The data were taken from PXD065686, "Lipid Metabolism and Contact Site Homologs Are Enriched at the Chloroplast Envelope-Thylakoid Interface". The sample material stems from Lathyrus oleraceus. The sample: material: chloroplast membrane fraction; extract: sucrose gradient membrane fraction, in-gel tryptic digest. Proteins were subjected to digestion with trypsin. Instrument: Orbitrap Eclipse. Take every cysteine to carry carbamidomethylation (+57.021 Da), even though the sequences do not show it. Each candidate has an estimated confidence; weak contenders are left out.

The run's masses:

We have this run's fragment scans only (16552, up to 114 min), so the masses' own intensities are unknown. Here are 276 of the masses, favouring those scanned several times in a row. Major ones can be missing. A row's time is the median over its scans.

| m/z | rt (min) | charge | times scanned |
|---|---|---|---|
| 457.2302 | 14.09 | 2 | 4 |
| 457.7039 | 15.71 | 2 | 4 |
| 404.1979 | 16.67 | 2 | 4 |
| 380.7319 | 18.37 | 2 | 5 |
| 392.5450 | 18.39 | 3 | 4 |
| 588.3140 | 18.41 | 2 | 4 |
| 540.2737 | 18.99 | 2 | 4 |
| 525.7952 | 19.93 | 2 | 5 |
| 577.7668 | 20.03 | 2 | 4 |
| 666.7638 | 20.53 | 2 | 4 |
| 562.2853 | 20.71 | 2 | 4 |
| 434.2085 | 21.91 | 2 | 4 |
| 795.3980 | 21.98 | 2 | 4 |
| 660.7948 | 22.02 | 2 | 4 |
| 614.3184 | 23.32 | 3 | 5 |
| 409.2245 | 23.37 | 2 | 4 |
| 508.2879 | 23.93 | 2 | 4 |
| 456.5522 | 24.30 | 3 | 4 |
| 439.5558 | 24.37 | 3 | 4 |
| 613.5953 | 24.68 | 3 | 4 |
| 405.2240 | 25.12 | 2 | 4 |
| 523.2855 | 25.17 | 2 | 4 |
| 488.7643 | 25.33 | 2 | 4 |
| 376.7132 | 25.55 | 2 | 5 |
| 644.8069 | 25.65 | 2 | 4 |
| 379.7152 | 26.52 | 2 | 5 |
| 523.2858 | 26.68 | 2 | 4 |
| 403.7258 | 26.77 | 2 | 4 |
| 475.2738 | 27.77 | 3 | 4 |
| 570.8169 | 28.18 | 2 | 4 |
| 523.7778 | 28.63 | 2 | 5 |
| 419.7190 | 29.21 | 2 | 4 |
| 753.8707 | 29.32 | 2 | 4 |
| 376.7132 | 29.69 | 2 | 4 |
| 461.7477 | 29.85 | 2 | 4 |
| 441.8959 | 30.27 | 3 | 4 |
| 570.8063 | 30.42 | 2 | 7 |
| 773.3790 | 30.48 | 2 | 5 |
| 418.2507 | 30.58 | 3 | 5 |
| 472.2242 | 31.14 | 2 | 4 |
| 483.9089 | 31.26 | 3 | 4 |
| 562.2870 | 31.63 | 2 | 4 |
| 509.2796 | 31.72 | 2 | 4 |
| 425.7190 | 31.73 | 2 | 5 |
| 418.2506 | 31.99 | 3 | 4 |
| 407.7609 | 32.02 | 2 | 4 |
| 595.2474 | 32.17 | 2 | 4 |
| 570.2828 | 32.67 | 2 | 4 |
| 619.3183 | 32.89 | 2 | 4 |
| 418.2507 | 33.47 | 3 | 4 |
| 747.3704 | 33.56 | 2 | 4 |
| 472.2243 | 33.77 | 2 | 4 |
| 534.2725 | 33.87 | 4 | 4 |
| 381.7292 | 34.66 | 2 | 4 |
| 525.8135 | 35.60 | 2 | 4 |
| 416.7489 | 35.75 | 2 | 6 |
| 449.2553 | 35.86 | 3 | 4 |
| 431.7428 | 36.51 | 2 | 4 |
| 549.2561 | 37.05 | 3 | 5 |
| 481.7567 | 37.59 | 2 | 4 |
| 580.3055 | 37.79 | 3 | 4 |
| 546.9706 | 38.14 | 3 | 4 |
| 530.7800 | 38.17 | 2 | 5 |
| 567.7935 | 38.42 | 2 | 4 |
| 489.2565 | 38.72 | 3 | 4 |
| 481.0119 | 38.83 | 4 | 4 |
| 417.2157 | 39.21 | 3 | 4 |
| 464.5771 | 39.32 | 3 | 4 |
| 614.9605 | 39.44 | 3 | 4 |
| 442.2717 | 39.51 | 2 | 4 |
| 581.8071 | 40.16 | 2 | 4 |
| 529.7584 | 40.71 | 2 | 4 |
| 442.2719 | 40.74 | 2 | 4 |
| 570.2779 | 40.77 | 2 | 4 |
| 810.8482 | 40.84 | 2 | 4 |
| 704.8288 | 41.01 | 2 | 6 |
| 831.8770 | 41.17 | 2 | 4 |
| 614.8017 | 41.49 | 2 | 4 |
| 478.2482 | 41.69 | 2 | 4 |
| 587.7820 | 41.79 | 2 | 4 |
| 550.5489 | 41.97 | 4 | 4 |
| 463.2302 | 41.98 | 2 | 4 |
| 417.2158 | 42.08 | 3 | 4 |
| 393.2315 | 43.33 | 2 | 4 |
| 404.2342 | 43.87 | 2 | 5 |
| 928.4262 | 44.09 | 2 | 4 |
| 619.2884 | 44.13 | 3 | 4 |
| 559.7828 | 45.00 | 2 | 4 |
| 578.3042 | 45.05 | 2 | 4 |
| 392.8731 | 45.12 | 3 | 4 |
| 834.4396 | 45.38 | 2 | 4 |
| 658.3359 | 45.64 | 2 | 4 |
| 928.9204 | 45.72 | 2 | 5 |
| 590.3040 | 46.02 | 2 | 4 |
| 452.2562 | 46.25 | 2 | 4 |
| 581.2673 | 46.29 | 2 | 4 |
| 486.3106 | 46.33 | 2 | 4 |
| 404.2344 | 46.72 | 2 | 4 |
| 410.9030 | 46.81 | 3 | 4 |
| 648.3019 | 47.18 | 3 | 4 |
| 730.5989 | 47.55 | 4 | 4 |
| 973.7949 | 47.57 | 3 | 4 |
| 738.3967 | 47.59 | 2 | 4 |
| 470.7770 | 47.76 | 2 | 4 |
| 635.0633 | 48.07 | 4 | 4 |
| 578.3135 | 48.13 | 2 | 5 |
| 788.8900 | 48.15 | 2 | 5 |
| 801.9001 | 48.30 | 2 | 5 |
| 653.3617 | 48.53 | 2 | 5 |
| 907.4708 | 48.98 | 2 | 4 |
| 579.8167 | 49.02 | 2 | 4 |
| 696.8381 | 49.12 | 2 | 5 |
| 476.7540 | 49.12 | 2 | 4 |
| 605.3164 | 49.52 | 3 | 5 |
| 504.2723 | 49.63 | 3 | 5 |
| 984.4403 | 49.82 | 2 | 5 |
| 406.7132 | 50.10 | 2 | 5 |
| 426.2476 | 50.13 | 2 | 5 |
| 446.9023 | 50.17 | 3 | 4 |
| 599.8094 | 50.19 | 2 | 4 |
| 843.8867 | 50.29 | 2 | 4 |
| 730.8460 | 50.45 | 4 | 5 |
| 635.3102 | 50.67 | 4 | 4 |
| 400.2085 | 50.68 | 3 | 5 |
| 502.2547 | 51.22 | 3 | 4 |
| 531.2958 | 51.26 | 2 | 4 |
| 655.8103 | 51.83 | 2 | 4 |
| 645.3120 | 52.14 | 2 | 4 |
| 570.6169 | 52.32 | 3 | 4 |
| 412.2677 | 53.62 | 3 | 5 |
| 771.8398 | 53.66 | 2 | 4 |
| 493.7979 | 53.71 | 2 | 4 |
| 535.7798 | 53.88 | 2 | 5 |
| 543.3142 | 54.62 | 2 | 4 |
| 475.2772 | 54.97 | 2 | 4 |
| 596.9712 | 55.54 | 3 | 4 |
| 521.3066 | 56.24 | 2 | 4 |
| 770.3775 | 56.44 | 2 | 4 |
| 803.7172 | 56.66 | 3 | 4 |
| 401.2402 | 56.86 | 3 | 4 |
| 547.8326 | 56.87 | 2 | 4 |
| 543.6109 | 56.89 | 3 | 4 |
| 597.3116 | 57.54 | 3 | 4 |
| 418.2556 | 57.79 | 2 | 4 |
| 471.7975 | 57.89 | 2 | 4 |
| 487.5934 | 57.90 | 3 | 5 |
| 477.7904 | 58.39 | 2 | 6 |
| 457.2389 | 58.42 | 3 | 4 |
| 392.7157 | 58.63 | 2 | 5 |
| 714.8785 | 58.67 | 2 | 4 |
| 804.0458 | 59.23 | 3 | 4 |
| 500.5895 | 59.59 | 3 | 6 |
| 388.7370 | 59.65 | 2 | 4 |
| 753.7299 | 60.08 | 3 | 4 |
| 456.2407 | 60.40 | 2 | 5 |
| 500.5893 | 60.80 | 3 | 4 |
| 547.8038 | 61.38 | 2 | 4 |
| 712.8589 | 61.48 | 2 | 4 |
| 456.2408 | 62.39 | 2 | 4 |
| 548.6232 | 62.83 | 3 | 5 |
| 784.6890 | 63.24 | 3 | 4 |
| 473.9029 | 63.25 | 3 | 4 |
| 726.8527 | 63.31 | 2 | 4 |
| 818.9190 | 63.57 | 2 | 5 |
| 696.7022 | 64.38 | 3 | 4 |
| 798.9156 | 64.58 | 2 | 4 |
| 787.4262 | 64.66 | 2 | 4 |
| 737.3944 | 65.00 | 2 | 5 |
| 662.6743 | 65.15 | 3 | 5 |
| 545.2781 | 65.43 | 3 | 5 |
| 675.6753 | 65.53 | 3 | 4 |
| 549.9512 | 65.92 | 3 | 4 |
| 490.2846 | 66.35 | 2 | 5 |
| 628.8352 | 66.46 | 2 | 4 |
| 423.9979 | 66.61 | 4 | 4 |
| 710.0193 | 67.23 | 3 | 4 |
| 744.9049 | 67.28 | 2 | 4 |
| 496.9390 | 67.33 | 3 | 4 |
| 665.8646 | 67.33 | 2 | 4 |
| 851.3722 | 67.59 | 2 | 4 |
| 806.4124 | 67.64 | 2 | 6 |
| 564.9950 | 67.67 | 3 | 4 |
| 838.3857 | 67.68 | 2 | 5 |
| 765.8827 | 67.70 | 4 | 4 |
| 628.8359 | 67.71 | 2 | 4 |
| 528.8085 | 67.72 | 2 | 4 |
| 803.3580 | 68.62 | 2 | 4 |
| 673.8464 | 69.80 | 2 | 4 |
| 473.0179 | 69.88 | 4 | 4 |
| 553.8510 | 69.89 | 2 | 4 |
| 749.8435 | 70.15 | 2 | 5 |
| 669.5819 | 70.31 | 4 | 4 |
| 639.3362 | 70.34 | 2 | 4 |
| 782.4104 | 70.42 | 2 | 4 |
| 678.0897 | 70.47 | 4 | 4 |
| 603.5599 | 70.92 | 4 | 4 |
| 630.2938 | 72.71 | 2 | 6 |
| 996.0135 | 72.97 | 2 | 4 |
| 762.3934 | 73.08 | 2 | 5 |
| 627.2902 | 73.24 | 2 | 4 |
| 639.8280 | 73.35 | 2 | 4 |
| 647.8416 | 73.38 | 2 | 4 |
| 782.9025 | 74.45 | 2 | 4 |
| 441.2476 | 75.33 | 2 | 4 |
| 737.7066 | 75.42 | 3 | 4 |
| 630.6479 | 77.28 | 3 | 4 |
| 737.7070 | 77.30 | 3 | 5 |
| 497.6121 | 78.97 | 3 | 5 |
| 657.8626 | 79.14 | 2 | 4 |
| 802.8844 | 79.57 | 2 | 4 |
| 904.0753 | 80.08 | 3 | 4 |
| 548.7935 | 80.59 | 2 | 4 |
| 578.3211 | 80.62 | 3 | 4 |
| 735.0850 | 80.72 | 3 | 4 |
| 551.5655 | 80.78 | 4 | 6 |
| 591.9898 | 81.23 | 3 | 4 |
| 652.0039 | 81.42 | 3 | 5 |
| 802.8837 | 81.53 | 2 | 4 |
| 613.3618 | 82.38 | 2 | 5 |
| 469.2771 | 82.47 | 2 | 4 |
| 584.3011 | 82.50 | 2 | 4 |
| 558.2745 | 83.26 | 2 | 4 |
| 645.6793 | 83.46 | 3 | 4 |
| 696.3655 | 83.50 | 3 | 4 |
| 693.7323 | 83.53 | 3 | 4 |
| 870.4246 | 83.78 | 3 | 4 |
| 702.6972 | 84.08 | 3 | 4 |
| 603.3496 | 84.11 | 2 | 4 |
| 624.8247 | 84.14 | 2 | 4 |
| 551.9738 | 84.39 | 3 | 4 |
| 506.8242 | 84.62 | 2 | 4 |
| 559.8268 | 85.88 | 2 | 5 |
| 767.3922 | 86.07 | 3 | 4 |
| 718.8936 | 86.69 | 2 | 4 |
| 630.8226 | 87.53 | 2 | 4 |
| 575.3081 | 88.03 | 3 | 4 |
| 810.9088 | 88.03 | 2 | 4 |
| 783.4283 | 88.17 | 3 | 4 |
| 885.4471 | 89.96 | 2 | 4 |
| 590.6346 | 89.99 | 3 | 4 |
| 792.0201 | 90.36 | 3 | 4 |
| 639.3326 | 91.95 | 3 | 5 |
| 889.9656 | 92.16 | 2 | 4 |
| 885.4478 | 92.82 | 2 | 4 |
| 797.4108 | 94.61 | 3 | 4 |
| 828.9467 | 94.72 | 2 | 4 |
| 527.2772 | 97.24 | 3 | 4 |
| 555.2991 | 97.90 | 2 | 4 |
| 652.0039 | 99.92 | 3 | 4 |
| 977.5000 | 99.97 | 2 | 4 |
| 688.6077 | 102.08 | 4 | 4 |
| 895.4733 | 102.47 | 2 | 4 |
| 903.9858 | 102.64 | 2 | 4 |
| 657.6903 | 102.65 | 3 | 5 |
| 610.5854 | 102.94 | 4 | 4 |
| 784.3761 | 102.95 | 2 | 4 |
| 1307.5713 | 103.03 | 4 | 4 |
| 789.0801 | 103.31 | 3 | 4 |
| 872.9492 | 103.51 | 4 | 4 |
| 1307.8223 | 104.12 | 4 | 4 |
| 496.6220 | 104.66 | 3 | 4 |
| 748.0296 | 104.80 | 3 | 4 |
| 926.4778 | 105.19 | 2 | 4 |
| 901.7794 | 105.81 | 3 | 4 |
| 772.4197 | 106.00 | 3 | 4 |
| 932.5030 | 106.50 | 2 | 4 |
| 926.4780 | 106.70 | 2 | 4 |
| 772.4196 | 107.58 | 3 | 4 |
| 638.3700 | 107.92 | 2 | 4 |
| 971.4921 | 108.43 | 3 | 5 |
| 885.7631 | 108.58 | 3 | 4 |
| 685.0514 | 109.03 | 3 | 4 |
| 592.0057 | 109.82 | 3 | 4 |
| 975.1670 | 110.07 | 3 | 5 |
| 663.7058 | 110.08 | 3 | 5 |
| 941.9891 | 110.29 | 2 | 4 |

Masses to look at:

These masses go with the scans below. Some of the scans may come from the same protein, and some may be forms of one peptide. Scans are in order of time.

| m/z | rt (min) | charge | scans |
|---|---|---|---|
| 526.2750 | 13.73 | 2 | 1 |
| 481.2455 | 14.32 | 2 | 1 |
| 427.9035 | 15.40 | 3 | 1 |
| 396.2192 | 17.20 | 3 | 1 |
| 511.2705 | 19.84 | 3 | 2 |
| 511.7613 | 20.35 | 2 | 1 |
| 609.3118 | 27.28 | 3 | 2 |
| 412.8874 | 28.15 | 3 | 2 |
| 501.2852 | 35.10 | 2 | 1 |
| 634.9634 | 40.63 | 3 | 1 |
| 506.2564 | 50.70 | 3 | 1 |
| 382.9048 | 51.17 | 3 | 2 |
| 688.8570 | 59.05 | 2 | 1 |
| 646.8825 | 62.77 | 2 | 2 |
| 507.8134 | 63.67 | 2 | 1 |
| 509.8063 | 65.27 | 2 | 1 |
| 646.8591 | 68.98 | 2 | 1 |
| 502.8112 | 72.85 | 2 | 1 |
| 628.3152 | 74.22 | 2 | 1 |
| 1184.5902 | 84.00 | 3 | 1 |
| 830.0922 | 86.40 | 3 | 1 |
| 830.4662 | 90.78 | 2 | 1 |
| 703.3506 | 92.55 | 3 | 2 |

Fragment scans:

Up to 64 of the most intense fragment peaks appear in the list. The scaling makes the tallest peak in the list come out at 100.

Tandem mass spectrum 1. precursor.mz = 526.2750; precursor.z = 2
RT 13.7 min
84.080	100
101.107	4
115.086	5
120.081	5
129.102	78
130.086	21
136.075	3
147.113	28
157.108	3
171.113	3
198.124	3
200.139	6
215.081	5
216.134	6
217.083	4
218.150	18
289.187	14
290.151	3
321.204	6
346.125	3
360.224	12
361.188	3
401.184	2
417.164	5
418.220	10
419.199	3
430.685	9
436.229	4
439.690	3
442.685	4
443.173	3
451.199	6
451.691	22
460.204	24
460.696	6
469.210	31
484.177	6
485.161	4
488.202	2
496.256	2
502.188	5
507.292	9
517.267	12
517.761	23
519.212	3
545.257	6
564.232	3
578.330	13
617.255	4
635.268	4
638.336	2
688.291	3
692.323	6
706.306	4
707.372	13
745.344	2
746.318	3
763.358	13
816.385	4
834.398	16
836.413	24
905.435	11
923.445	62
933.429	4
Fragment assignments: 84.08 is imm(K-NH3), 101.11 is a1, 120.08 is imm(F), 129.10 is y1-H2O, 130.09 is y1-NH3, 147.11 is y1, 198.12 is b2-H2O, 200.14 is y2-H2O, 216.13 is b2, 217.08 is internal SE, 218.15 is y2, 289.19 is y3, 290.15 is internal AFA, 346.13 is internal SEE, 360.22 is y4, 361.19 is internal AFAA, 417.16 is internal SEEA, 507.29 is y5, 517.27 is precursor-H2O^2+, 517.76 is precursor-NH3^2+, 545.26 is b5, 578.33 is y6, 692.32 is b6, 707.37 is y7, 745.34 is b7-H2O, 763.36 is b7, 816.39 is b8-H2O, 834.40 is b8, 836.41 is y8, 905.44 is b9, 923.45 is y9
Best hit: KSEEAFAAAK
Probability correct: 99%
Source protein: glutamate-1-semialdehyde 2,1-aminomutase (KIW84_050033, A0A9D4WIQ7)

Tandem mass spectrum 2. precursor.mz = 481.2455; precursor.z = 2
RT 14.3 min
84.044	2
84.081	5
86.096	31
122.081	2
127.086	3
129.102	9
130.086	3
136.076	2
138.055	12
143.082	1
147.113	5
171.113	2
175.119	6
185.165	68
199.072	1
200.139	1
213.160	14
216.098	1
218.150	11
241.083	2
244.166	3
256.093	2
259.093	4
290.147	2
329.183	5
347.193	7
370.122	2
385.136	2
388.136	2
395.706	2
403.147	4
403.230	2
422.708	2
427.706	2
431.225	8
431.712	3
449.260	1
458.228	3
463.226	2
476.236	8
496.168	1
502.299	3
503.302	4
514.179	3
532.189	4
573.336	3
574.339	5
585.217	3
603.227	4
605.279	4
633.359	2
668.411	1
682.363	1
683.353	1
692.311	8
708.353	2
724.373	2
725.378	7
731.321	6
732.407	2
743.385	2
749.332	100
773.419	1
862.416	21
Fragment assignments: 84.04 is imm(E-H2O), 84.08 is imm(K-NH3), 86.10 is imm(L/I), 129.10 is y1-H2O, 130.09 is y1-NH3, 147.11 is y1, 171.11 is internal LG, 185.17 is a2, 200.14 is y2-H2O, 213.16 is b2, 218.15 is y2, 241.08 is internal EE-H2O, 259.09 is internal EE, 329.18 is y3-H2O, 347.19 is y3, 370.12 is internal EEE-H2O, 388.14 is internal EEE, 403.15 is internal GSEE, 422.71 is y8-H2O^2+, 431.71 is y8^2+, 458.23 is y4-H2O, 476.24 is y4, 605.28 is y5, 692.31 is y6, 731.32 is y7-H2O, 749.33 is y7, 862.42 is y8
Best hit: VLGSEEEAK
Probability correct: 99%
Source protein: Multiple organellar RNA editing factor 2 (KIW84_063336, A0A9D4WAX6)

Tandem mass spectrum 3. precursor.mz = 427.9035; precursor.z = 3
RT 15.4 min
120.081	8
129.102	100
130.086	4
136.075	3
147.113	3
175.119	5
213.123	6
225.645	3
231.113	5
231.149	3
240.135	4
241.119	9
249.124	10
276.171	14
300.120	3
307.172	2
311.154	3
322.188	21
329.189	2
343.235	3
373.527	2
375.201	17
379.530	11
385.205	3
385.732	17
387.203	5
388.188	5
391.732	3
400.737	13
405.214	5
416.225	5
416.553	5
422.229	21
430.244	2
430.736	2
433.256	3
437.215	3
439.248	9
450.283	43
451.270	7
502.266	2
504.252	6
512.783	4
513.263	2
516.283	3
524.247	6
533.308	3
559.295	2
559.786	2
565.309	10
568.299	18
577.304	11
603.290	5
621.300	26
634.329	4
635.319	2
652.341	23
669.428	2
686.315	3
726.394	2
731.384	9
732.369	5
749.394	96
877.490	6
Fragment assignments: 120.08 is imm(F), 129.10 is y1-H2O, 130.09 is y1-NH3, 147.11 is y1, 225.65 is y3^2+, 240.14 is b2-H2O, 241.12 is b2-NH3, 276.17 is internal FK, 300.12 is internal PSD, 307.17 is b5-NH3^2+, 375.20 is y6^2+, 385.21 is y9^3+, 387.20 is b3-H2O, 388.19 is b3-NH3, 405.21 is b3, 422.23 is precursor-NH3^3+, 430.24 is y7-H2O^2+, 430.74 is y7-NH3^2+, 433.26 is y3-NH3, 439.25 is y7^2+, 450.28 is y3, 502.27 is internal EFKP, 512.78 is y8^2+, 516.28 is b4-NH3, 533.31 is b4, 559.30 is b9-H2O^2+, 559.79 is b9-NH3^2+, 565.31 is y4, 568.30 is b9^2+, 577.30 is y9^2+, 603.29 is internal PSDFR, 634.33 is y5-H2O, 635.32 is y5-NH3, 652.34 is y5, 731.38 is y6-H2O, 732.37 is y6-NH3, 749.39 is y6, 877.49 is y7
Best hit: KEFKPSDFRK
Probability correct: 99%
Source protein: Large ribosomal subunit protein uL29c (KIW84_071468, A0A9D4ZW27)

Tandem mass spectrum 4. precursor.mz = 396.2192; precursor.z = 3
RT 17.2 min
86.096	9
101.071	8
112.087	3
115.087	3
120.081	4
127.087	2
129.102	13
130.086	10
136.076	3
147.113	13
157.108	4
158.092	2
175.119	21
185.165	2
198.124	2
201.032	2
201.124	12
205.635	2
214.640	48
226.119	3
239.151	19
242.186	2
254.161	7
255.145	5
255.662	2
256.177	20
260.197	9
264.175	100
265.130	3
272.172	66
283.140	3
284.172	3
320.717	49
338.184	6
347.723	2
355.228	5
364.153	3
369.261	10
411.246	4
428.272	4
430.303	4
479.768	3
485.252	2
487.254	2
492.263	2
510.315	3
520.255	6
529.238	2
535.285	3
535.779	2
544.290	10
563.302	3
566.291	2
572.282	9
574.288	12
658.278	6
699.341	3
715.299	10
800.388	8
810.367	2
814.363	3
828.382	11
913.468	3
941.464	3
Fragment assignments: 86.10 is imm(L/I), 101.07 is imm(Q), 112.09 is imm(R-NH3), 129.10 is y1-H2O, 130.09 is y1-NH3, 147.11 is y1, 201.12 is a2, 242.19 is y2-H2O, 260.20 is y2, 430.30 is y4, 479.77 is y8^2+, 535.29 is y9-H2O^2+, 535.78 is y9-NH3^2+, 544.29 is y9^2+, 814.36 is b7
Best hit: VERQEDGILK
Probability correct: 90%
Source protein: Large ribosomal subunit protein uL6c (KIW84_012907, A0A9D5GXB0)

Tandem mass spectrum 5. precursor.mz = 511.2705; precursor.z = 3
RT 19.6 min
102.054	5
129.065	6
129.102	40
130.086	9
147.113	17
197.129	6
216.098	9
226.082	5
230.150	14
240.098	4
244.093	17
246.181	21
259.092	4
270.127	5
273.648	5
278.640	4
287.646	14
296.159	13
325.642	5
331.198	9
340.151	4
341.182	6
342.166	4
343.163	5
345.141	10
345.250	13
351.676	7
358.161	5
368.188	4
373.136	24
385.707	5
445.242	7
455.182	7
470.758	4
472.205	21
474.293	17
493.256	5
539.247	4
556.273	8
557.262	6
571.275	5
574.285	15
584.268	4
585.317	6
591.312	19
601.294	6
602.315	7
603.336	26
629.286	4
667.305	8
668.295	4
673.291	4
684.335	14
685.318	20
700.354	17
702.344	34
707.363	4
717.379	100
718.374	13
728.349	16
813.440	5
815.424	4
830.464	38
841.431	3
Fragment assignments: 102.05 is imm(E), 129.10 is y1-H2O, 130.09 is y1-NH3, 147.11 is y1, 216.10 is internal TN, 226.08 is internal NE-H2O, 230.15 is b2, 244.09 is internal NE, 246.18 is y2, 259.09 is internal EE, 278.64 is b5-H2O^2+, 287.65 is b5^2+, 331.20 is b3, 340.15 is internal EEV-H2O, 343.16 is b6-NH3^2+, 345.14 is internal TNE, 345.25 is y3, 351.68 is b6^2+, 358.16 is internal EEV, 373.14 is internal NEE, 445.24 is b4, 470.76 is y8-H2O^2+, 472.21 is internal NEEV, 474.29 is y4, 556.27 is b5-H2O, 557.26 is b5-NH3, 574.29 is b5, 603.34 is y5, 684.34 is b6-H2O, 685.32 is b6-NH3, 700.35 is y6-NH3, 702.34 is b6, 707.36 is y12-NH3^2+, 717.38 is y6, 813.44 is y7-NH3, 815.42 is b7, 830.46 is y7
Best hit: TKTNEQINEEVVK
Probability correct: 99%
Source protein: Large ribosomal subunit protein uL29c (KIW84_071468, A0A9D4ZW27)

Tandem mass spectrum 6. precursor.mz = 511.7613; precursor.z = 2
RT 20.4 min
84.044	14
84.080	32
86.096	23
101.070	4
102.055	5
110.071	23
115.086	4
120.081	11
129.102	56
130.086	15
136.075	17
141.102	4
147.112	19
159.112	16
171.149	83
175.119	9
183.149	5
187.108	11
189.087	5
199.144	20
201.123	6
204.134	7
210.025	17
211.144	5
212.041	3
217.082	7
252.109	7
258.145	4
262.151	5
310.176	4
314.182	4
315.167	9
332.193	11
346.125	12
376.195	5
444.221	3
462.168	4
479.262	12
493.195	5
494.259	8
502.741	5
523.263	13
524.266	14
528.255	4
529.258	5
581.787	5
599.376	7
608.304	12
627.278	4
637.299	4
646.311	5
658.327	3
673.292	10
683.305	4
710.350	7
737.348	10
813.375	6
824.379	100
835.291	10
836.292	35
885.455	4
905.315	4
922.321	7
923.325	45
Fragment assignments: 84.04 is imm(E-H2O), 84.08 is imm(K-NH3), 101.07 is imm(Q), 102.06 is imm(E), 120.08 is imm(F), 129.10 is y1-H2O, 130.09 is y1-NH3, 147.11 is y1, 171.15 is a2, 187.11 is y2-NH3, 199.14 is b2, 204.13 is y2, 314.18 is y3-H2O, 315.17 is y3-NH3, 332.19 is y3, 346.13 is internal SEE, 479.26 is y4, 493.20 is internal SEEF, 608.30 is y5, 737.35 is y6, 824.38 is y7
Best hit: VVSEEFQGK
Probability correct: 99%
Source protein: SufE-like protein 1 (KIW84_061328, A0A9D4W3X6)

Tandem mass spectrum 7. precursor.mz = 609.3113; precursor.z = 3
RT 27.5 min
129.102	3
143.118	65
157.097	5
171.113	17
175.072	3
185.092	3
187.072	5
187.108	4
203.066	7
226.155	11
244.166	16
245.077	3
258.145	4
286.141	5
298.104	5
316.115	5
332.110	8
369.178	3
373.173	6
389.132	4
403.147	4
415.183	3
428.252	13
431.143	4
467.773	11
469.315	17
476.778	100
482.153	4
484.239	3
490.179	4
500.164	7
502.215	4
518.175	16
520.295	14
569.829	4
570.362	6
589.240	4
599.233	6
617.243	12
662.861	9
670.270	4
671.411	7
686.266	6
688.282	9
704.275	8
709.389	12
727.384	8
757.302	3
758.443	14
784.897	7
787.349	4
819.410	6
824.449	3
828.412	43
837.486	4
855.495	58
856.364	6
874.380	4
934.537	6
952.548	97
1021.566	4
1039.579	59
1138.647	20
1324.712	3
Fragment assignments: 129.10 is y1-H2O, 143.12 is a2, 157.10 is internal SP-CO, 171.11 is b2, 175.07 is internal SD-CO, 185.09 is internal SP, 187.07 is internal EG, 187.11 is internal VS, 203.07 is internal SD, 226.16 is y2-H2O, 244.17 is y2, 245.08 is internal DE, 258.15 is b3, 286.14 is internal GEV, 298.10 is internal EGE-H2O, 316.12 is internal EGE, 332.11 is internal SDE, 369.18 is internal SPPS, 373.17 is b4, 389.13 is internal SDEG, 415.18 is internal EGEV, 428.25 is y8^2+, 431.14 is internal DEGE, 467.77 is y9-H2O^2+, 469.32 is y4, 476.78 is y9^2+, 484.24 is internal PPSTT, 502.22 is b5, 520.30 is y10^2+, 569.83 is y11^2+, 570.36 is y5, 662.86 is y13^2+, 670.27 is b7-H2O, 671.41 is y6, 688.28 is b7, 727.38 is y14^2+, 758.44 is y7, 784.90 is y15^2+, 787.35 is b8, 819.41 is y16-H2O^2+, 828.41 is y16^2+, 837.49 is y8-H2O, 855.50 is y8, 856.36 is b9-H2O, 874.38 is b9, 934.54 is y9-H2O, 952.55 is y9, 1021.57 is y10-H2O, 1039.58 is y10, 1138.65 is y11, 1324.71 is y13
Best hit: AVSDEGEVSPPSTTPKPK
Probability correct: 99%
Source protein: Sugar phosphate transporter domain-containing protein (KIW84_014653, A0A9D5BNP4)

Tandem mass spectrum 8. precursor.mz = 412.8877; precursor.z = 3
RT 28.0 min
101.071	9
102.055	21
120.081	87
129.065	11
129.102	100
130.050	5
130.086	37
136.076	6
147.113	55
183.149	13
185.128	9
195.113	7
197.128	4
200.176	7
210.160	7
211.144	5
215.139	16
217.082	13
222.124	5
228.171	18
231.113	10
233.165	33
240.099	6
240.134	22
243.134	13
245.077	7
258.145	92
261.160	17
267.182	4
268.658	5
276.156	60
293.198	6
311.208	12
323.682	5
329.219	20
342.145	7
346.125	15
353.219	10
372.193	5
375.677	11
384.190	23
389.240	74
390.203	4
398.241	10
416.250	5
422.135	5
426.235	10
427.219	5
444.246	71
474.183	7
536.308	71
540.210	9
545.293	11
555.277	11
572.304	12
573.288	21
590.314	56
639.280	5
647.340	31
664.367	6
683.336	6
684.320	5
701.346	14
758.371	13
Fragment assignments: 101.07 is imm(Q), 102.06 is imm(E), 120.08 is imm(F), 129.10 is y1-H2O, 130.09 is y1-NH3, 147.11 is y1, 200.18 is a2, 210.16 is b2-H2O, 211.14 is b2-NH3, 215.14 is internal LE-CO, 217.08 is internal TD, 228.17 is b2, 233.17 is internal FL-CO, 243.13 is internal LE, 245.08 is internal DE, 258.15 is y2-H2O, 261.16 is internal FL, 268.66 is y4^2+, 276.16 is y2, 311.21 is b3-H2O, 323.68 is y5-H2O^2+, 329.22 is b3, 346.13 is internal TDE, 372.19 is internal FLE-H2O, 389.24 is y3, 390.20 is internal FLE, 416.25 is a4, 426.24 is b4-H2O, 427.22 is b4-NH3, 444.25 is b4, 474.18 is internal TDEQ, 536.31 is y4, 545.29 is a5, 555.28 is b5-H2O, 573.29 is b5, 647.34 is y5-NH3, 664.37 is y5, 683.34 is b6-H2O, 684.32 is b6-NH3, 701.35 is b6
Best hit: KVTDEQFLEK
Probability correct: 99%
Source protein: Uncharacterized protein (KIW84_061211, A0A9D5A426)

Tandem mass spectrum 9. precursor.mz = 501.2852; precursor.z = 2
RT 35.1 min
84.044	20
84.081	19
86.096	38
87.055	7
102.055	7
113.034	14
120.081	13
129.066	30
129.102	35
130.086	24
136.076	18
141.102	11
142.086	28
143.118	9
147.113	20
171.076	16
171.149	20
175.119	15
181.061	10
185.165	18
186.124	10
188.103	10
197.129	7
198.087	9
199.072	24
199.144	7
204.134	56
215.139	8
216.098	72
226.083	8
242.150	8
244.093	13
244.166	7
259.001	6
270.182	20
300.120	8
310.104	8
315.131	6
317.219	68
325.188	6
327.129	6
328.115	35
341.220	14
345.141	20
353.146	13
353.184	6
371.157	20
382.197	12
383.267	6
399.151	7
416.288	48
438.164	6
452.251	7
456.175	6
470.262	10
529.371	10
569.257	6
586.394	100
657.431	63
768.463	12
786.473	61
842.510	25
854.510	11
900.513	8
Fragment assignments: 84.04 is imm(E-H2O), 84.08 is imm(K-NH3), 86.10 is imm(L/I), 87.06 is imm(N), 102.06 is imm(E), 129.07 is internal AG, 129.10 is y1-H2O, 130.09 is y1-NH3, 147.11 is y1, 186.12 is y2-H2O, 188.10 is a2, 198.09 is b2-H2O, 199.07 is b2-NH3, 204.13 is y2, 216.10 is b2, 226.08 is internal NE-H2O, 242.15 is internal AGI, 244.09 is internal NE, 270.18 is internal GIV, 315.13 is internal NEA, 317.22 is y3, 327.13 is b3-H2O, 328.12 is b3-NH3, 341.22 is internal AGIV, 345.14 is b3, 383.27 is internal GIVL, 399.15 is b4-NH3, 416.29 is y4, 456.18 is b5-NH3, 529.37 is y5, 569.26 is b6-NH3, 586.39 is y6, 657.43 is y7, 768.46 is y8-H2O, 786.47 is y8, 900.51 is y9
Best hit: TNEAGIVLGK
Probability correct: 99%
Source protein: 2-isopropylmalate synthase (KIW84_066511, A0A9D5ABN5)

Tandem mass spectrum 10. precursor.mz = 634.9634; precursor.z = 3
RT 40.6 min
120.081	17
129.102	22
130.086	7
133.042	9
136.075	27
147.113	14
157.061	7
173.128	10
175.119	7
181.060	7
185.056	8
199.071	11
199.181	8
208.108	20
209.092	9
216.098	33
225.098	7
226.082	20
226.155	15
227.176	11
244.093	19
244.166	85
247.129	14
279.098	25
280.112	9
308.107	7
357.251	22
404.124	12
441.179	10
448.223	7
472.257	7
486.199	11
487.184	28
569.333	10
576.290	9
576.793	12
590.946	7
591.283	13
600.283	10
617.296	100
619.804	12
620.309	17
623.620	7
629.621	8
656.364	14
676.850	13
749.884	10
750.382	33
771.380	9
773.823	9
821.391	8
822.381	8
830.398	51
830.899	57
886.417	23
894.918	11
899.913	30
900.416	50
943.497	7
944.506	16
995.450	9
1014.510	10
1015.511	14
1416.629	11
Fragment assignments: no assignments
Best hit: no confident match
Seems to contain ions of: NECFLSHKDDSPDLPK, charge 3, m/z 634.63; its peaks: 147.11 is y1, 244.09 is b2, 244.17 is y2, 357.25 is y3, 404.12 is b3, 569.33 is y5, 656.36 is y6, 886.42 is y8, 1014.51 is y9

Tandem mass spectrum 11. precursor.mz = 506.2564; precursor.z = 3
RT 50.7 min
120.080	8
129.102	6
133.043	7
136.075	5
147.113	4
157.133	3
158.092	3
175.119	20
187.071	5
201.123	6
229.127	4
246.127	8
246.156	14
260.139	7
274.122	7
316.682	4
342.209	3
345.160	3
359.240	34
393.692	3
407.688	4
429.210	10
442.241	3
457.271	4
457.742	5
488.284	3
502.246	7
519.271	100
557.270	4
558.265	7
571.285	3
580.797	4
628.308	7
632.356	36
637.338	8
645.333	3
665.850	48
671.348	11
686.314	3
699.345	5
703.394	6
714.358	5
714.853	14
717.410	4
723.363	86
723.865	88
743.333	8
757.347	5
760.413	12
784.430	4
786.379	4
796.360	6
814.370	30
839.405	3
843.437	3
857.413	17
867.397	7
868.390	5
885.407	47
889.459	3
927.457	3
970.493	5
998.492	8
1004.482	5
Fragment assignments: no assignments
Best hit: none found

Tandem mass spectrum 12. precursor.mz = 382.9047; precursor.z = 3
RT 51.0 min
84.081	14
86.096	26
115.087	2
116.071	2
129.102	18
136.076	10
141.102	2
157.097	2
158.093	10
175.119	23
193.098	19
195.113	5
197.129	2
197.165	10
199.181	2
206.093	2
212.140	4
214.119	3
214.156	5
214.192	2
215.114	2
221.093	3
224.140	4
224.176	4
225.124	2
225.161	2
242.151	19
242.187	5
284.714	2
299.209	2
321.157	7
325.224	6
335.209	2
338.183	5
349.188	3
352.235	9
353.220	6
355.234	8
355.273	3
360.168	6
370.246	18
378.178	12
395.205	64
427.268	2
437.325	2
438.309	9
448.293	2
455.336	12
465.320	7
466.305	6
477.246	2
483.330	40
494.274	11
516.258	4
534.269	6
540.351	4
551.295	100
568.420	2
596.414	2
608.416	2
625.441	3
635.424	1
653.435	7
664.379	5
Fragment assignments: 84.08 is imm(K-NH3), 86.10 is imm(L/I), 129.10 is internal GV-CO, 136.08 is imm(Y), 157.10 is internal GV, 158.09 is y1-NH3, 175.12 is y1, 193.10 is internal GY-CO, 214.12 is internal GVG, 214.16 is internal LQ-CO, 214.19 is a2, 221.09 is internal GY, 224.18 is b2-H2O, 225.16 is b2-NH3, 242.15 is internal LQ, 242.19 is b2, 321.16 is y2-NH3, 338.18 is y2, 352.24 is b3-H2O, 353.22 is b3-NH3, 355.23 is internal LQL, 370.25 is b3, 378.18 is y3-NH3, 395.21 is y3, 455.34 is a4, 465.32 is b4-H2O, 466.31 is b4-NH3, 477.25 is y4-NH3, 483.33 is b4, 494.27 is y4, 534.27 is y5-NH3, 551.30 is y5, 568.42 is a5, 596.41 is b5, 625.44 is a6, 635.42 is b6-H2O, 653.44 is b6, 664.38 is y6
Best hit: KLQLIGVGYR
Probability correct: 99%
Source protein: Large ribosomal subunit protein uL6c (KIW84_012907, A0A9D5GXB0)

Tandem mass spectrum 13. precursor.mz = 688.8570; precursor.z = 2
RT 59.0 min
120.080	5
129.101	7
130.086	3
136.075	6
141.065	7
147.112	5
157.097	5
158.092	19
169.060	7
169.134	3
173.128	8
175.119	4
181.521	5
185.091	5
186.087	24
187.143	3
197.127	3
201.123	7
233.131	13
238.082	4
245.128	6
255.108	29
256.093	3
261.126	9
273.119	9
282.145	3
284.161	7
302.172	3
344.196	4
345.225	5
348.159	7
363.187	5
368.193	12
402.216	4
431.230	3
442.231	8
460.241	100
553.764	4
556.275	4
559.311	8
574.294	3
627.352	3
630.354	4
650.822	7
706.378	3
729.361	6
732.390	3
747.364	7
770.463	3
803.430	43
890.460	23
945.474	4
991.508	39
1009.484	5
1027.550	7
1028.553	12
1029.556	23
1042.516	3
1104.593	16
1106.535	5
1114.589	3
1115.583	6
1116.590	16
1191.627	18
Fragment assignments: 120.08 is imm(F), 129.10 is y1-H2O, 130.09 is y1-NH3, 147.11 is y1, 157.10 is internal SP-CO, 158.09 is a2, 169.06 is b2-NH3, 169.13 is internal VP-CO, 173.13 is internal SL-CO, 185.09 is internal SP, 186.09 is b2, 197.13 is internal VP, 201.12 is internal SL, 245.13 is a3, 255.11 is b3-H2O, 256.09 is b3-NH3, 273.12 is b3, 284.16 is internal VPS, 302.17 is internal SLT, 344.20 is internal PFV, 363.19 is y3, 368.19 is b4-H2O, 402.22 is y7^2+, 431.23 is internal SPFV, 442.23 is y4-H2O, 460.24 is y4, 556.28 is b6-H2O, 559.31 is y5, 706.38 is y6, 803.43 is y7, 890.46 is y8, 991.51 is y9, 1104.59 is y10, 1191.63 is y11
Best hit: NASLTSPFVPSEK
Probability correct: 99%
Source protein: a variant or close relative of mTERF protein (KIW84_014278, A0A9D5BMN8)
Another precursor seems to contribute: M(+15.99)ISPSNVAVDIGR, charge 2, m/z 687.86; its peaks: 175.12 is y1, 261.13 is b2, 345.23 is y3, 348.16 is b3, 630.35 is y6, 1027.55 is y10, 1114.59 is y11

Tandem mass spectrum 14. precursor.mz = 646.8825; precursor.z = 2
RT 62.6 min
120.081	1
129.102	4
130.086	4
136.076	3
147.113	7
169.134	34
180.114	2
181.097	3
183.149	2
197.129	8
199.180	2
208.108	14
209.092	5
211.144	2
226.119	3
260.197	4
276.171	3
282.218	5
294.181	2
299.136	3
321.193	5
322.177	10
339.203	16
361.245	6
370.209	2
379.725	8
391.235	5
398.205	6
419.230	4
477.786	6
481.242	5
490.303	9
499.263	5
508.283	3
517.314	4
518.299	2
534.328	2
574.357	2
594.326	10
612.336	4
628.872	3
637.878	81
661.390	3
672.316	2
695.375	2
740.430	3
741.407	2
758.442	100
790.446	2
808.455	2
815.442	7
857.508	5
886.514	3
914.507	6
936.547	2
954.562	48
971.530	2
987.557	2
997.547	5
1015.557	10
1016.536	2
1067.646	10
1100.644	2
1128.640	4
Fragment assignments: 129.10 is y1-H2O, 130.09 is y1-NH3, 147.11 is y1, 169.13 is internal PV-CO, 183.15 is internal PI-CO, 197.13 is internal PV, 208.11 is b2-H2O, 209.09 is b2-NH3, 211.14 is internal PI, 226.12 is b2, 260.20 is y2, 294.18 is internal PVP, 299.14 is internal PSN, 321.19 is b3-H2O, 322.18 is b3-NH3, 339.20 is b3, 361.25 is y3, 379.73 is y7^2+, 398.21 is internal VPSN, 419.23 is b4-NH3, 477.79 is y9^2+, 517.31 is b5-H2O, 518.30 is b5-NH3, 534.33 is y10^2+, 574.36 is y5, 594.33 is internal PVPSNV, 612.34 is internal PSNVTI, 637.88 is precursor-H2O^2+, 661.39 is y6, 740.43 is y7-H2O, 758.44 is y7, 815.44 is b8-H2O, 857.51 is y8, 914.51 is b9-H2O, 936.55 is y9-H2O, 954.56 is y9, 1015.56 is b10-H2O, 1016.54 is b10-NH3, 1067.65 is y10, 1128.64 is b11-H2O
Best hit: QPIPVPSNVTIK
Probability correct: 99%
Source protein: Large ribosomal subunit protein uL6c (KIW84_012907, A0A9D5GXB0)

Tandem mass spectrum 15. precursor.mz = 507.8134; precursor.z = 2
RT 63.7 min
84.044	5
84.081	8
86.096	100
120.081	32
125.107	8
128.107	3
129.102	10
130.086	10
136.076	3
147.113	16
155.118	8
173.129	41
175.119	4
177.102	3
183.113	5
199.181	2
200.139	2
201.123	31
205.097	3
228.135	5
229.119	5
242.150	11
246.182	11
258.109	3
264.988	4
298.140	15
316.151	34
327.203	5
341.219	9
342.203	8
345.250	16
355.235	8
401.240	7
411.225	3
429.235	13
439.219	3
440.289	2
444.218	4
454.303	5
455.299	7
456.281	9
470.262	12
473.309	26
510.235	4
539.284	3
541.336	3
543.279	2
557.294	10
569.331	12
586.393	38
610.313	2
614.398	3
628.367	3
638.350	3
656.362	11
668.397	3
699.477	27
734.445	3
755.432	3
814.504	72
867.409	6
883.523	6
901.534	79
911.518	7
Fragment assignments: 84.04 is imm(Q-NH3), 84.08 is imm(K-NH3), 86.10 is imm(L/I), 129.10 is y1-H2O, 130.09 is y1-NH3, 147.11 is y1, 173.13 is a2, 183.11 is b2-H2O, 200.14 is internal QV-CO, 201.12 is b2, 228.14 is internal QV, 229.12 is internal DL, 242.15 is internal IQ, 246.18 is y2, 298.14 is b3-H2O, 316.15 is b3, 327.20 is internal QVV, 341.22 is internal IQV, 342.20 is internal DLI, 345.25 is y3, 355.24 is internal LIQ, 401.24 is a4, 411.23 is b4-H2O, 429.24 is b4, 440.29 is internal IQVV, 454.30 is internal LIQV, 455.30 is y4-H2O, 456.28 is y4-NH3, 470.26 is internal DLIQ, 473.31 is y4, 586.39 is y5, 699.48 is y6, 814.50 is y7, 883.52 is y8-H2O, 901.53 is y8
Best hit: LSDLIQVVK
Probability correct: 99%
Source protein: Thioredoxin domain-containing protein (KIW84_065177, A0A9D4WDL6)

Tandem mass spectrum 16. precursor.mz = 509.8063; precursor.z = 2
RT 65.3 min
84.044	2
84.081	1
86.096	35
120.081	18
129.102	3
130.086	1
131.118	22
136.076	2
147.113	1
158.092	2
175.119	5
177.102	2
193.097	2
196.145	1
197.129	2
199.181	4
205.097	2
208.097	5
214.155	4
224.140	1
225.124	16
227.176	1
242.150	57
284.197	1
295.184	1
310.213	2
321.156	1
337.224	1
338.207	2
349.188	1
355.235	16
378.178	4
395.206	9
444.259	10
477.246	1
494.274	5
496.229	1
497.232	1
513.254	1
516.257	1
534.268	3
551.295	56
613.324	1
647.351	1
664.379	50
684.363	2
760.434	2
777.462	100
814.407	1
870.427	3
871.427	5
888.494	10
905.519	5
Compared with scan 12, this peptide measures about 128.09 Da lighter. Recurring here: scan 12's y1, y3, y4, y5 and y6. Shifted by that mass: that scan's b3 to 242.15 (b2 here), b4 to 355.24 (b3 here).
Fragment assignments: 84.04 is imm(Q-NH3), 86.10 is imm(L/I), 136.08 is imm(Y), 158.09 is y1-NH3, 175.12 is y1, 199.18 is internal LI-CO, 214.16 is a2, 224.14 is b2-H2O, 225.12 is b2-NH3, 227.18 is internal LI, 242.15 is b2, 284.20 is internal LIG, 321.16 is y2-NH3, 337.22 is b3-H2O, 338.21 is b3-NH3, 355.24 is b3, 378.18 is y3-NH3, 395.21 is y3, 477.25 is y4-NH3, 494.27 is y4, 534.27 is y5-NH3, 551.30 is y5, 647.35 is y6-NH3, 664.38 is y6, 760.43 is y7-NH3, 777.46 is y7, 888.49 is y8-NH3, 905.52 is y8
Best hit: LQLIGVGYR
Probability correct: 99%
Source protein: Large ribosomal subunit protein uL6c (KIW84_012907, A0A9D5GXB0)

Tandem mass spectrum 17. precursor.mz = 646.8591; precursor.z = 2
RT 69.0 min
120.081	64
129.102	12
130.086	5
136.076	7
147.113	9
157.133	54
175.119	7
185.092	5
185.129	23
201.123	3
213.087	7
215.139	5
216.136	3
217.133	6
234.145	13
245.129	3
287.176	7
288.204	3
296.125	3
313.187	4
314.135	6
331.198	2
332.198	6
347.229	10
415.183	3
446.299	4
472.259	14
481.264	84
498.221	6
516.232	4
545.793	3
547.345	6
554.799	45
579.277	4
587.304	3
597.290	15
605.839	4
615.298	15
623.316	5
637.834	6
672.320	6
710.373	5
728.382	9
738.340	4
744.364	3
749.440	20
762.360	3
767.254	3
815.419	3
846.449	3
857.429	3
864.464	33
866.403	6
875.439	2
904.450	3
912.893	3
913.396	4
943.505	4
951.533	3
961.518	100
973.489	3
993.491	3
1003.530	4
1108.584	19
Fragment assignments: 120.08 is imm(F), 129.10 is y1-H2O, 130.09 is y1-NH3, 147.11 is y1, 157.13 is a2, 185.09 is internal PD-CO, 185.13 is b2, 201.12 is internal TV, 213.09 is internal PD, 216.14 is y2-H2O, 217.13 is internal FP-CO, 234.15 is y2, 245.13 is internal FP, 296.13 is internal PDT-H2O, 314.14 is internal PDT, 332.20 is b3, 347.23 is y3, 415.18 is internal PDTT, 446.30 is y4, 472.26 is y9-H2O^2+, 481.26 is y9^2+, 516.23 is internal PDTTT, 545.79 is y10-H2O^2+, 547.35 is y5, 554.80 is y10^2+, 615.30 is internal PDTTTV, 749.44 is y7, 846.45 is y8-H2O, 864.46 is y8, 943.51 is y9-H2O, 961.52 is y9, 1108.58 is y10
Best hit: AIFPDTTTVISK
Probability correct: 99%
Source protein: PIFI-like Ig-like domain-containing protein (KIW84_077021, A0A9D4VZM2)

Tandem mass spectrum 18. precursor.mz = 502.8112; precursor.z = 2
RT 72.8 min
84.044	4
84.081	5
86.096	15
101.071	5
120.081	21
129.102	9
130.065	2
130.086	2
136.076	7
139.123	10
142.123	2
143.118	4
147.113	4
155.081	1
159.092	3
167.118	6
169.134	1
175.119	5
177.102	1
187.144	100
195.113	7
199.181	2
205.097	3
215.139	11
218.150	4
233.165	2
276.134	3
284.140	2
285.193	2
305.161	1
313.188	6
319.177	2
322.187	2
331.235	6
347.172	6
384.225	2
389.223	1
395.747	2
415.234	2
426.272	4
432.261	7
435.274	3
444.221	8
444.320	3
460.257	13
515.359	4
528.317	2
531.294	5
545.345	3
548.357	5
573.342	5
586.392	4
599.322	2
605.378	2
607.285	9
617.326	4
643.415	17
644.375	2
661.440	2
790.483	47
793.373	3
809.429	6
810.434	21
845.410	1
Fragment assignments: 84.08 is imm(K-NH3), 86.10 is imm(L/I), 120.08 is imm(F), 129.10 is y1-H2O, 130.09 is y1-NH3, 147.11 is y1, 177.10 is internal FG-CO, 187.14 is a2, 205.10 is internal FG, 215.14 is b2, 218.15 is y2, 276.13 is internal FGA, 313.19 is internal GAAL, 331.24 is y3, 347.17 is internal FGAA, 395.75 is y8^2+, 444.32 is y4, 515.36 is y5, 586.39 is y6, 643.42 is y7, 790.48 is y8
Best hit: TIFGAALIAK
Probability correct: 99%
Source protein: mTERF protein (KIW84_014278, A0A9D5BMN8)

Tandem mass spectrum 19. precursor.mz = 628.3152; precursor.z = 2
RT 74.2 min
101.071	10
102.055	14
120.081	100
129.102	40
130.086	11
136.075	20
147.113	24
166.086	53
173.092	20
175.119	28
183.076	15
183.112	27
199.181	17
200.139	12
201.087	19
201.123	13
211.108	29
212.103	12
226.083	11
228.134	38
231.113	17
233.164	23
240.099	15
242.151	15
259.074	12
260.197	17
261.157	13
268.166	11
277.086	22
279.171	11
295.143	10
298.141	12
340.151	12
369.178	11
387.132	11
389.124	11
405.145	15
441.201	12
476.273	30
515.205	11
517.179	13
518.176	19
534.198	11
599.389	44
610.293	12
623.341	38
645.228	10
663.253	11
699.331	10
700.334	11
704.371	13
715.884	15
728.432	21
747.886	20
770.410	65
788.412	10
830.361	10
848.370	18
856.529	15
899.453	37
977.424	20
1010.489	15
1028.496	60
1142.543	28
Fragment assignments: 102.06 is imm(E), 120.08 is imm(F), 129.10 is y1-H2O, 130.09 is y1-NH3, 147.11 is y1, 200.14 is a2, 211.11 is b2-NH3, 228.13 is b2, 260.20 is y2, 340.15 is b3-NH3, 476.27 is y4, 623.34 is y5, 770.41 is y6, 899.45 is y7, 1010.49 is y8-H2O, 1028.50 is y8, 1142.54 is y9
Best hit: LNEEFFSEIK
Probability correct: 99%
Source protein: Uncharacterized protein (KIW84_025246, A0A9D4YJ12)

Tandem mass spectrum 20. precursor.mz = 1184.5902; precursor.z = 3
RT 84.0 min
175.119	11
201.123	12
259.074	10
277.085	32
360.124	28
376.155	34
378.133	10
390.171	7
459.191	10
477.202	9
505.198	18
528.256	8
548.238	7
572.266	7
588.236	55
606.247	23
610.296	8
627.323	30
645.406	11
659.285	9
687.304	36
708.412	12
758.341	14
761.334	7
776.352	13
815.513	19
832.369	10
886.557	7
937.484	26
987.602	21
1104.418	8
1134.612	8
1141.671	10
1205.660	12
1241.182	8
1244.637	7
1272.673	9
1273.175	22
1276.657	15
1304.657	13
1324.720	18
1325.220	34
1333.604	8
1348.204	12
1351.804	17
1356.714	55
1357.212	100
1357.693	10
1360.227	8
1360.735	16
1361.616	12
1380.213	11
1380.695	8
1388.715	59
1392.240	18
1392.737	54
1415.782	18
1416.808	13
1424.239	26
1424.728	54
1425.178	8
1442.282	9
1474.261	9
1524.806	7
Fragment assignments: 175.12 is y1, 201.12 is a2, 360.12 is internal M(+15.99)ET-H2O, 376.16 is b3, 378.13 is internal M(+15.99)ET, 390.17 is internal IM(+15.99)E, 477.20 is a4, 505.20 is b4, 588.24 is b5-H2O, 606.25 is b5, 645.41 is y5, 687.30 is b6-H2O, 758.34 is b7-H2O, 776.35 is b7, 815.51 is y7, 886.56 is y8, 987.60 is y9, 1380.21 is y27-NH3^2+, 1388.72 is y27^2+, 1424.24 is y28^2+
Best hit: DIM(+15.99)ETVAPAGPMYQAGTLSGNPLAM(+31.99)TAGIQTLKR
Probability correct: 25%
Also possible: DIM(+15.99)ETVAPAGPM(+31.99)YQAGTLSGNPLAMTAGIQTLKR (10%)
Source protein: glutamate-1-semialdehyde 2,1-aminomutase (KIW84_050033, A0A9D4WIQ7), if the peptide is right

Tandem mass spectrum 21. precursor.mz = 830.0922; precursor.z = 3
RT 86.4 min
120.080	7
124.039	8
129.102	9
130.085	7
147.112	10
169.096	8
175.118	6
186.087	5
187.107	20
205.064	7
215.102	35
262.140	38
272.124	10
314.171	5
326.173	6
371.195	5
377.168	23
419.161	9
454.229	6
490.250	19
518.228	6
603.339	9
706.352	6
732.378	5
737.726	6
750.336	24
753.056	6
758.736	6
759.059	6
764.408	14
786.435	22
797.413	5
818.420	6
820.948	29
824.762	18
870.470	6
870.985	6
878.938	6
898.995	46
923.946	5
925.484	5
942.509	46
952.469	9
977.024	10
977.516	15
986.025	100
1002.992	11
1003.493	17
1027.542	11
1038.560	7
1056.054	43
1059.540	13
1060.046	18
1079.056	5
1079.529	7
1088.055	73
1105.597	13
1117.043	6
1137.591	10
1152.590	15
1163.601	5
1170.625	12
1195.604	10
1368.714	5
Fragment assignments: 129.10 is y1-H2O, 130.09 is y1-NH3, 147.11 is y1, 187.11 is a2, 205.06 is internal GM(+15.99), 215.10 is b2, 262.14 is y2, 272.12 is internal DVG, 314.17 is b3, 326.17 is internal PEV, 371.20 is b4, 377.17 is y3, 419.16 is internal DVGM(+15.99), 454.23 is b5-CH4SO, 490.25 is y4, 518.23 is b5, 603.34 is y5, 732.38 is y6, 764.41 is y13^2+, 820.95 is y14^2+, 870.47 is y15^2+, 878.94 is b17^2+, 899.00 is y16^2+, 942.51 is y17^2+, 977.02 is y18-H2O^2+, 977.52 is y18-NH3^2+, 986.03 is y18^2+, 1027.54 is y19-CH4SO^2+, 1056.05 is y20-CH4SO^2+, 1059.54 is y19^2+, 1060.05 is y19^2+ M+1, 1079.06 is y20-H2O^2+, 1079.53 is y20-NH3^2+, 1088.06 is y20^2+, 1137.59 is y21^2+, 1170.63 is y10
Best hit: VDVGM(+15.99)SSGVLNSRPEVLEIIDDK
Probability correct: 99%
Source protein: Glycosylated integral ER membrane protein (KIW84_021765, A0A9D5B5S7)

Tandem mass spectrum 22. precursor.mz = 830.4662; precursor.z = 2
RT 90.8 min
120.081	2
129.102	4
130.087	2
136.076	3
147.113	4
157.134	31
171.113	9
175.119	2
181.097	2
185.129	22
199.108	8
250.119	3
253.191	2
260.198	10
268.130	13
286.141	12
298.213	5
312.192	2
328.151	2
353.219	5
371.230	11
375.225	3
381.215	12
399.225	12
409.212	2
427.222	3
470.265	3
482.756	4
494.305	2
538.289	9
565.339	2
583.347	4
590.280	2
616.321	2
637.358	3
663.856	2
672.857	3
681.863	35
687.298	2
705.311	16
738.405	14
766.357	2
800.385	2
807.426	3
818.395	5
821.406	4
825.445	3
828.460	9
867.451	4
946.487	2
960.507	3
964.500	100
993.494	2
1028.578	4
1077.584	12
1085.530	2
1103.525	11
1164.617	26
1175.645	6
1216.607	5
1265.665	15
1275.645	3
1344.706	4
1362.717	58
Fragment assignments: 129.10 is y1-H2O, 130.09 is y1-NH3, 136.08 is imm(Y), 147.11 is y1, 157.13 is a2, 171.11 is internal PT-CO, 181.10 is internal PT-H2O, 185.13 is b2, 199.11 is internal PT, 260.20 is y2, 268.13 is internal PTS-H2O, 286.14 is internal PTS, 298.21 is b3, 312.19 is internal IPT, 328.15 is internal PET, 375.23 is y3, 399.23 is internal IPTS, 427.22 is internal SLPE, 482.76 is y8^2+, 538.29 is y4, 565.34 is b6-H2O, 583.35 is b6, 590.28 is internal PETVY, 637.36 is y5, 672.86 is y12-H2O^2+, 681.86 is y12^2+, 705.31 is internal PETVYD, 738.41 is y6, 867.45 is y7, 946.49 is y8-H2O, 964.50 is y8, 1077.58 is y9, 1164.62 is y10, 1265.67 is y11, 1344.71 is y12-H2O, 1362.72 is y12
Best hit: AIIPTSLPETVYDIK
Probability correct: 99%
Source protein: Uncharacterized protein (KIW84_041558, A0A9D4XBU1)

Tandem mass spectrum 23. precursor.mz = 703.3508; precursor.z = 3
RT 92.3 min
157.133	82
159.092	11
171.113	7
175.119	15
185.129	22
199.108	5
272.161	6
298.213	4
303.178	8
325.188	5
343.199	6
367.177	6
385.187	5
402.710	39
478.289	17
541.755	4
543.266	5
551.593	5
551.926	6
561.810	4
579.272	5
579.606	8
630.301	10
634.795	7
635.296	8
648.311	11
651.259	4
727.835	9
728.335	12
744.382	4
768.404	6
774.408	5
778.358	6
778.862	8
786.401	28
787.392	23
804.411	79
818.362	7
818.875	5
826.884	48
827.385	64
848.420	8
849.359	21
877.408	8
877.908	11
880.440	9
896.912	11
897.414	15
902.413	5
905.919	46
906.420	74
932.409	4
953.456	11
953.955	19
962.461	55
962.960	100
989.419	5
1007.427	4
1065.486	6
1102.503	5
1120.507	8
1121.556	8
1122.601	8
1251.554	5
Fragment assignments: 157.13 is a2, 159.09 is imm(W), 171.11 is internal LG, 175.12 is y1, 185.13 is b2, 199.11 is internal TP, 272.16 is internal LGT, 298.21 is b3, 367.18 is internal PTW-H2O, 385.19 is internal PTW, 402.71 is y6^2+, 478.29 is y3, 541.76 is y8^2+, 630.30 is internal PNDFR, 634.80 is y9^2+, 635.30 is y9^2+ M+1, 651.26 is internal WWYD, 727.84 is y10^2+, 728.34 is y10^2+ M+1, 778.36 is y11^2+, 778.86 is y11^2+ M+1, 786.40 is y6-H2O, 787.39 is y6-NH3, 804.41 is y6, 826.88 is y12^2+, 827.39 is y12^2+ M+1, 849.36 is internal PTWWYD, 877.41 is y13^2+, 877.91 is y13^2+ M+1, 896.91 is y14-H2O^2+, 897.41 is y14-NH3^2+, 902.41 is y7-NH3, 905.92 is y14^2+, 906.42 is y14^2+ M+1, 953.46 is y15-H2O^2+, 953.96 is y15-NH3^2+, 962.46 is y15^2+, 962.96 is y15^2+ M+1, 1251.55 is y9-NH3
Best hit: AILGTPTWWYDPNDFRR
Probability correct: 99%
Source protein: Uncharacterized protein (KIW84_061211, A0A9D5A426)

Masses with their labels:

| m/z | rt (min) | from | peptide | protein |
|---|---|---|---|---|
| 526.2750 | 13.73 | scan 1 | KSEEAFAAAK | glutamate-1-semialdehyde 2,1-aminomutase (A0A9D4WIQ7) |
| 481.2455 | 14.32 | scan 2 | VLGSEEEAK | Multiple organellar RNA editing factor 2 (A0A9D4WAX6) |
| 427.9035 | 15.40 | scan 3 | KEFKPSDFRK | Large ribosomal subunit protein uL29c (A0A9D4ZW27) |
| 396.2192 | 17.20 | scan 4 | VERQEDGILK | Large ribosomal subunit protein uL6c (A0A9D5GXB0) |
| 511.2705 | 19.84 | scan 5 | TKTNEQINEEVVK | Large ribosomal subunit protein uL29c (A0A9D4ZW27) |
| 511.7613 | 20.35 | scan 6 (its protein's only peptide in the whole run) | VVSEEFQGK | SufE-like protein 1 (A0A9D4W3X6) (rests on one peptide) |
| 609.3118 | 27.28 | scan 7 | AVSDEGEVSPPSTTPKPK | Sugar phosphate transporter domain-containing protein (A0A9D5BNP4) |
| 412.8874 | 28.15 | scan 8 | KVTDEQFLEK | Uncharacterized protein (A0A9D5A426) |
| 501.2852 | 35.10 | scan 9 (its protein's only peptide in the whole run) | TNEAGIVLGK | 2-isopropylmalate synthase (A0A9D5ABN5) (rests on one peptide) |
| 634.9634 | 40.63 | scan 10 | unknown | - |
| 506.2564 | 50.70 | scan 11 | unknown | - |
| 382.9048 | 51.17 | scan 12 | KLQLIGVGYR | Large ribosomal subunit protein uL6c (A0A9D5GXB0) |
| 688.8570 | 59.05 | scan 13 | NASLTSPFVPSEK | a variant or close relative of mTERF protein (A0A9D5BMN8) |
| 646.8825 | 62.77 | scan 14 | QPIPVPSNVTIK | Large ribosomal subunit protein uL6c (A0A9D5GXB0) |
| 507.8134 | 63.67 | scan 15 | LSDLIQVVK | Thioredoxin domain-containing protein (A0A9D4WDL6) |
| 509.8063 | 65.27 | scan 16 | LQLIGVGYR | Large ribosomal subunit protein uL6c (A0A9D5GXB0) |
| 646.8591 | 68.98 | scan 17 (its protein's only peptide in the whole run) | AIFPDTTTVISK | PIFI-like Ig-like domain-containing protein (A0A9D4VZM2) (rests on one peptide) |
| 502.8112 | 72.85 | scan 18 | TIFGAALIAK | mTERF protein (A0A9D5BMN8) |
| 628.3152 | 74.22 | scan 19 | LNEEFFSEIK | Uncharacterized protein (A0A9D4YJ12) |
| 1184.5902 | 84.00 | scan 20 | DIM(+15.99)ETVAPAGPMYQAGTLSGNPLAM(+31.99)TAGIQTLKR (only a guess) | glutamate-1-semialdehyde 2,1-aminomutase (A0A9D4WIQ7), if the peptide is right |
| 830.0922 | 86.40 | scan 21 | VDVGM(+15.99)SSGVLNSRPEVLEIIDDK | Glycosylated integral ER membrane protein (A0A9D5B5S7) |
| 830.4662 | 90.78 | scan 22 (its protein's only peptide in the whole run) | AIIPTSLPETVYDIK | Uncharacterized protein (A0A9D4XBU1) (rests on one peptide) |
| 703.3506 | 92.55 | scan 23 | AILGTPTWWYDPNDFRR | Uncharacterized protein (A0A9D5A426) |

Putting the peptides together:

- Scans 3 and 5: 2 peptides of Large ribosomal subunit protein uL29c (KIW84_071468, A0A9D4ZW27). These scans cover residues 65-77 and 93-102 of its 166 residues.
- Scans 4, 12, 14 and 16: 4 peptides of Large ribosomal subunit protein uL6c (KIW84_012907, A0A9D5GXB0). These scans cover residues 73-84, 109-118 and 153-162 of its 247 residues.
- Scans 8 and 23: 2 peptides of Uncharacterized protein (KIW84_061211, A0A9D5A426). These scans cover residues 259-285 of its 297 residues.
- Scans 13 and 18: 2 peptides of mTERF protein (KIW84_014278, A0A9D5BMN8) or of its close relatives.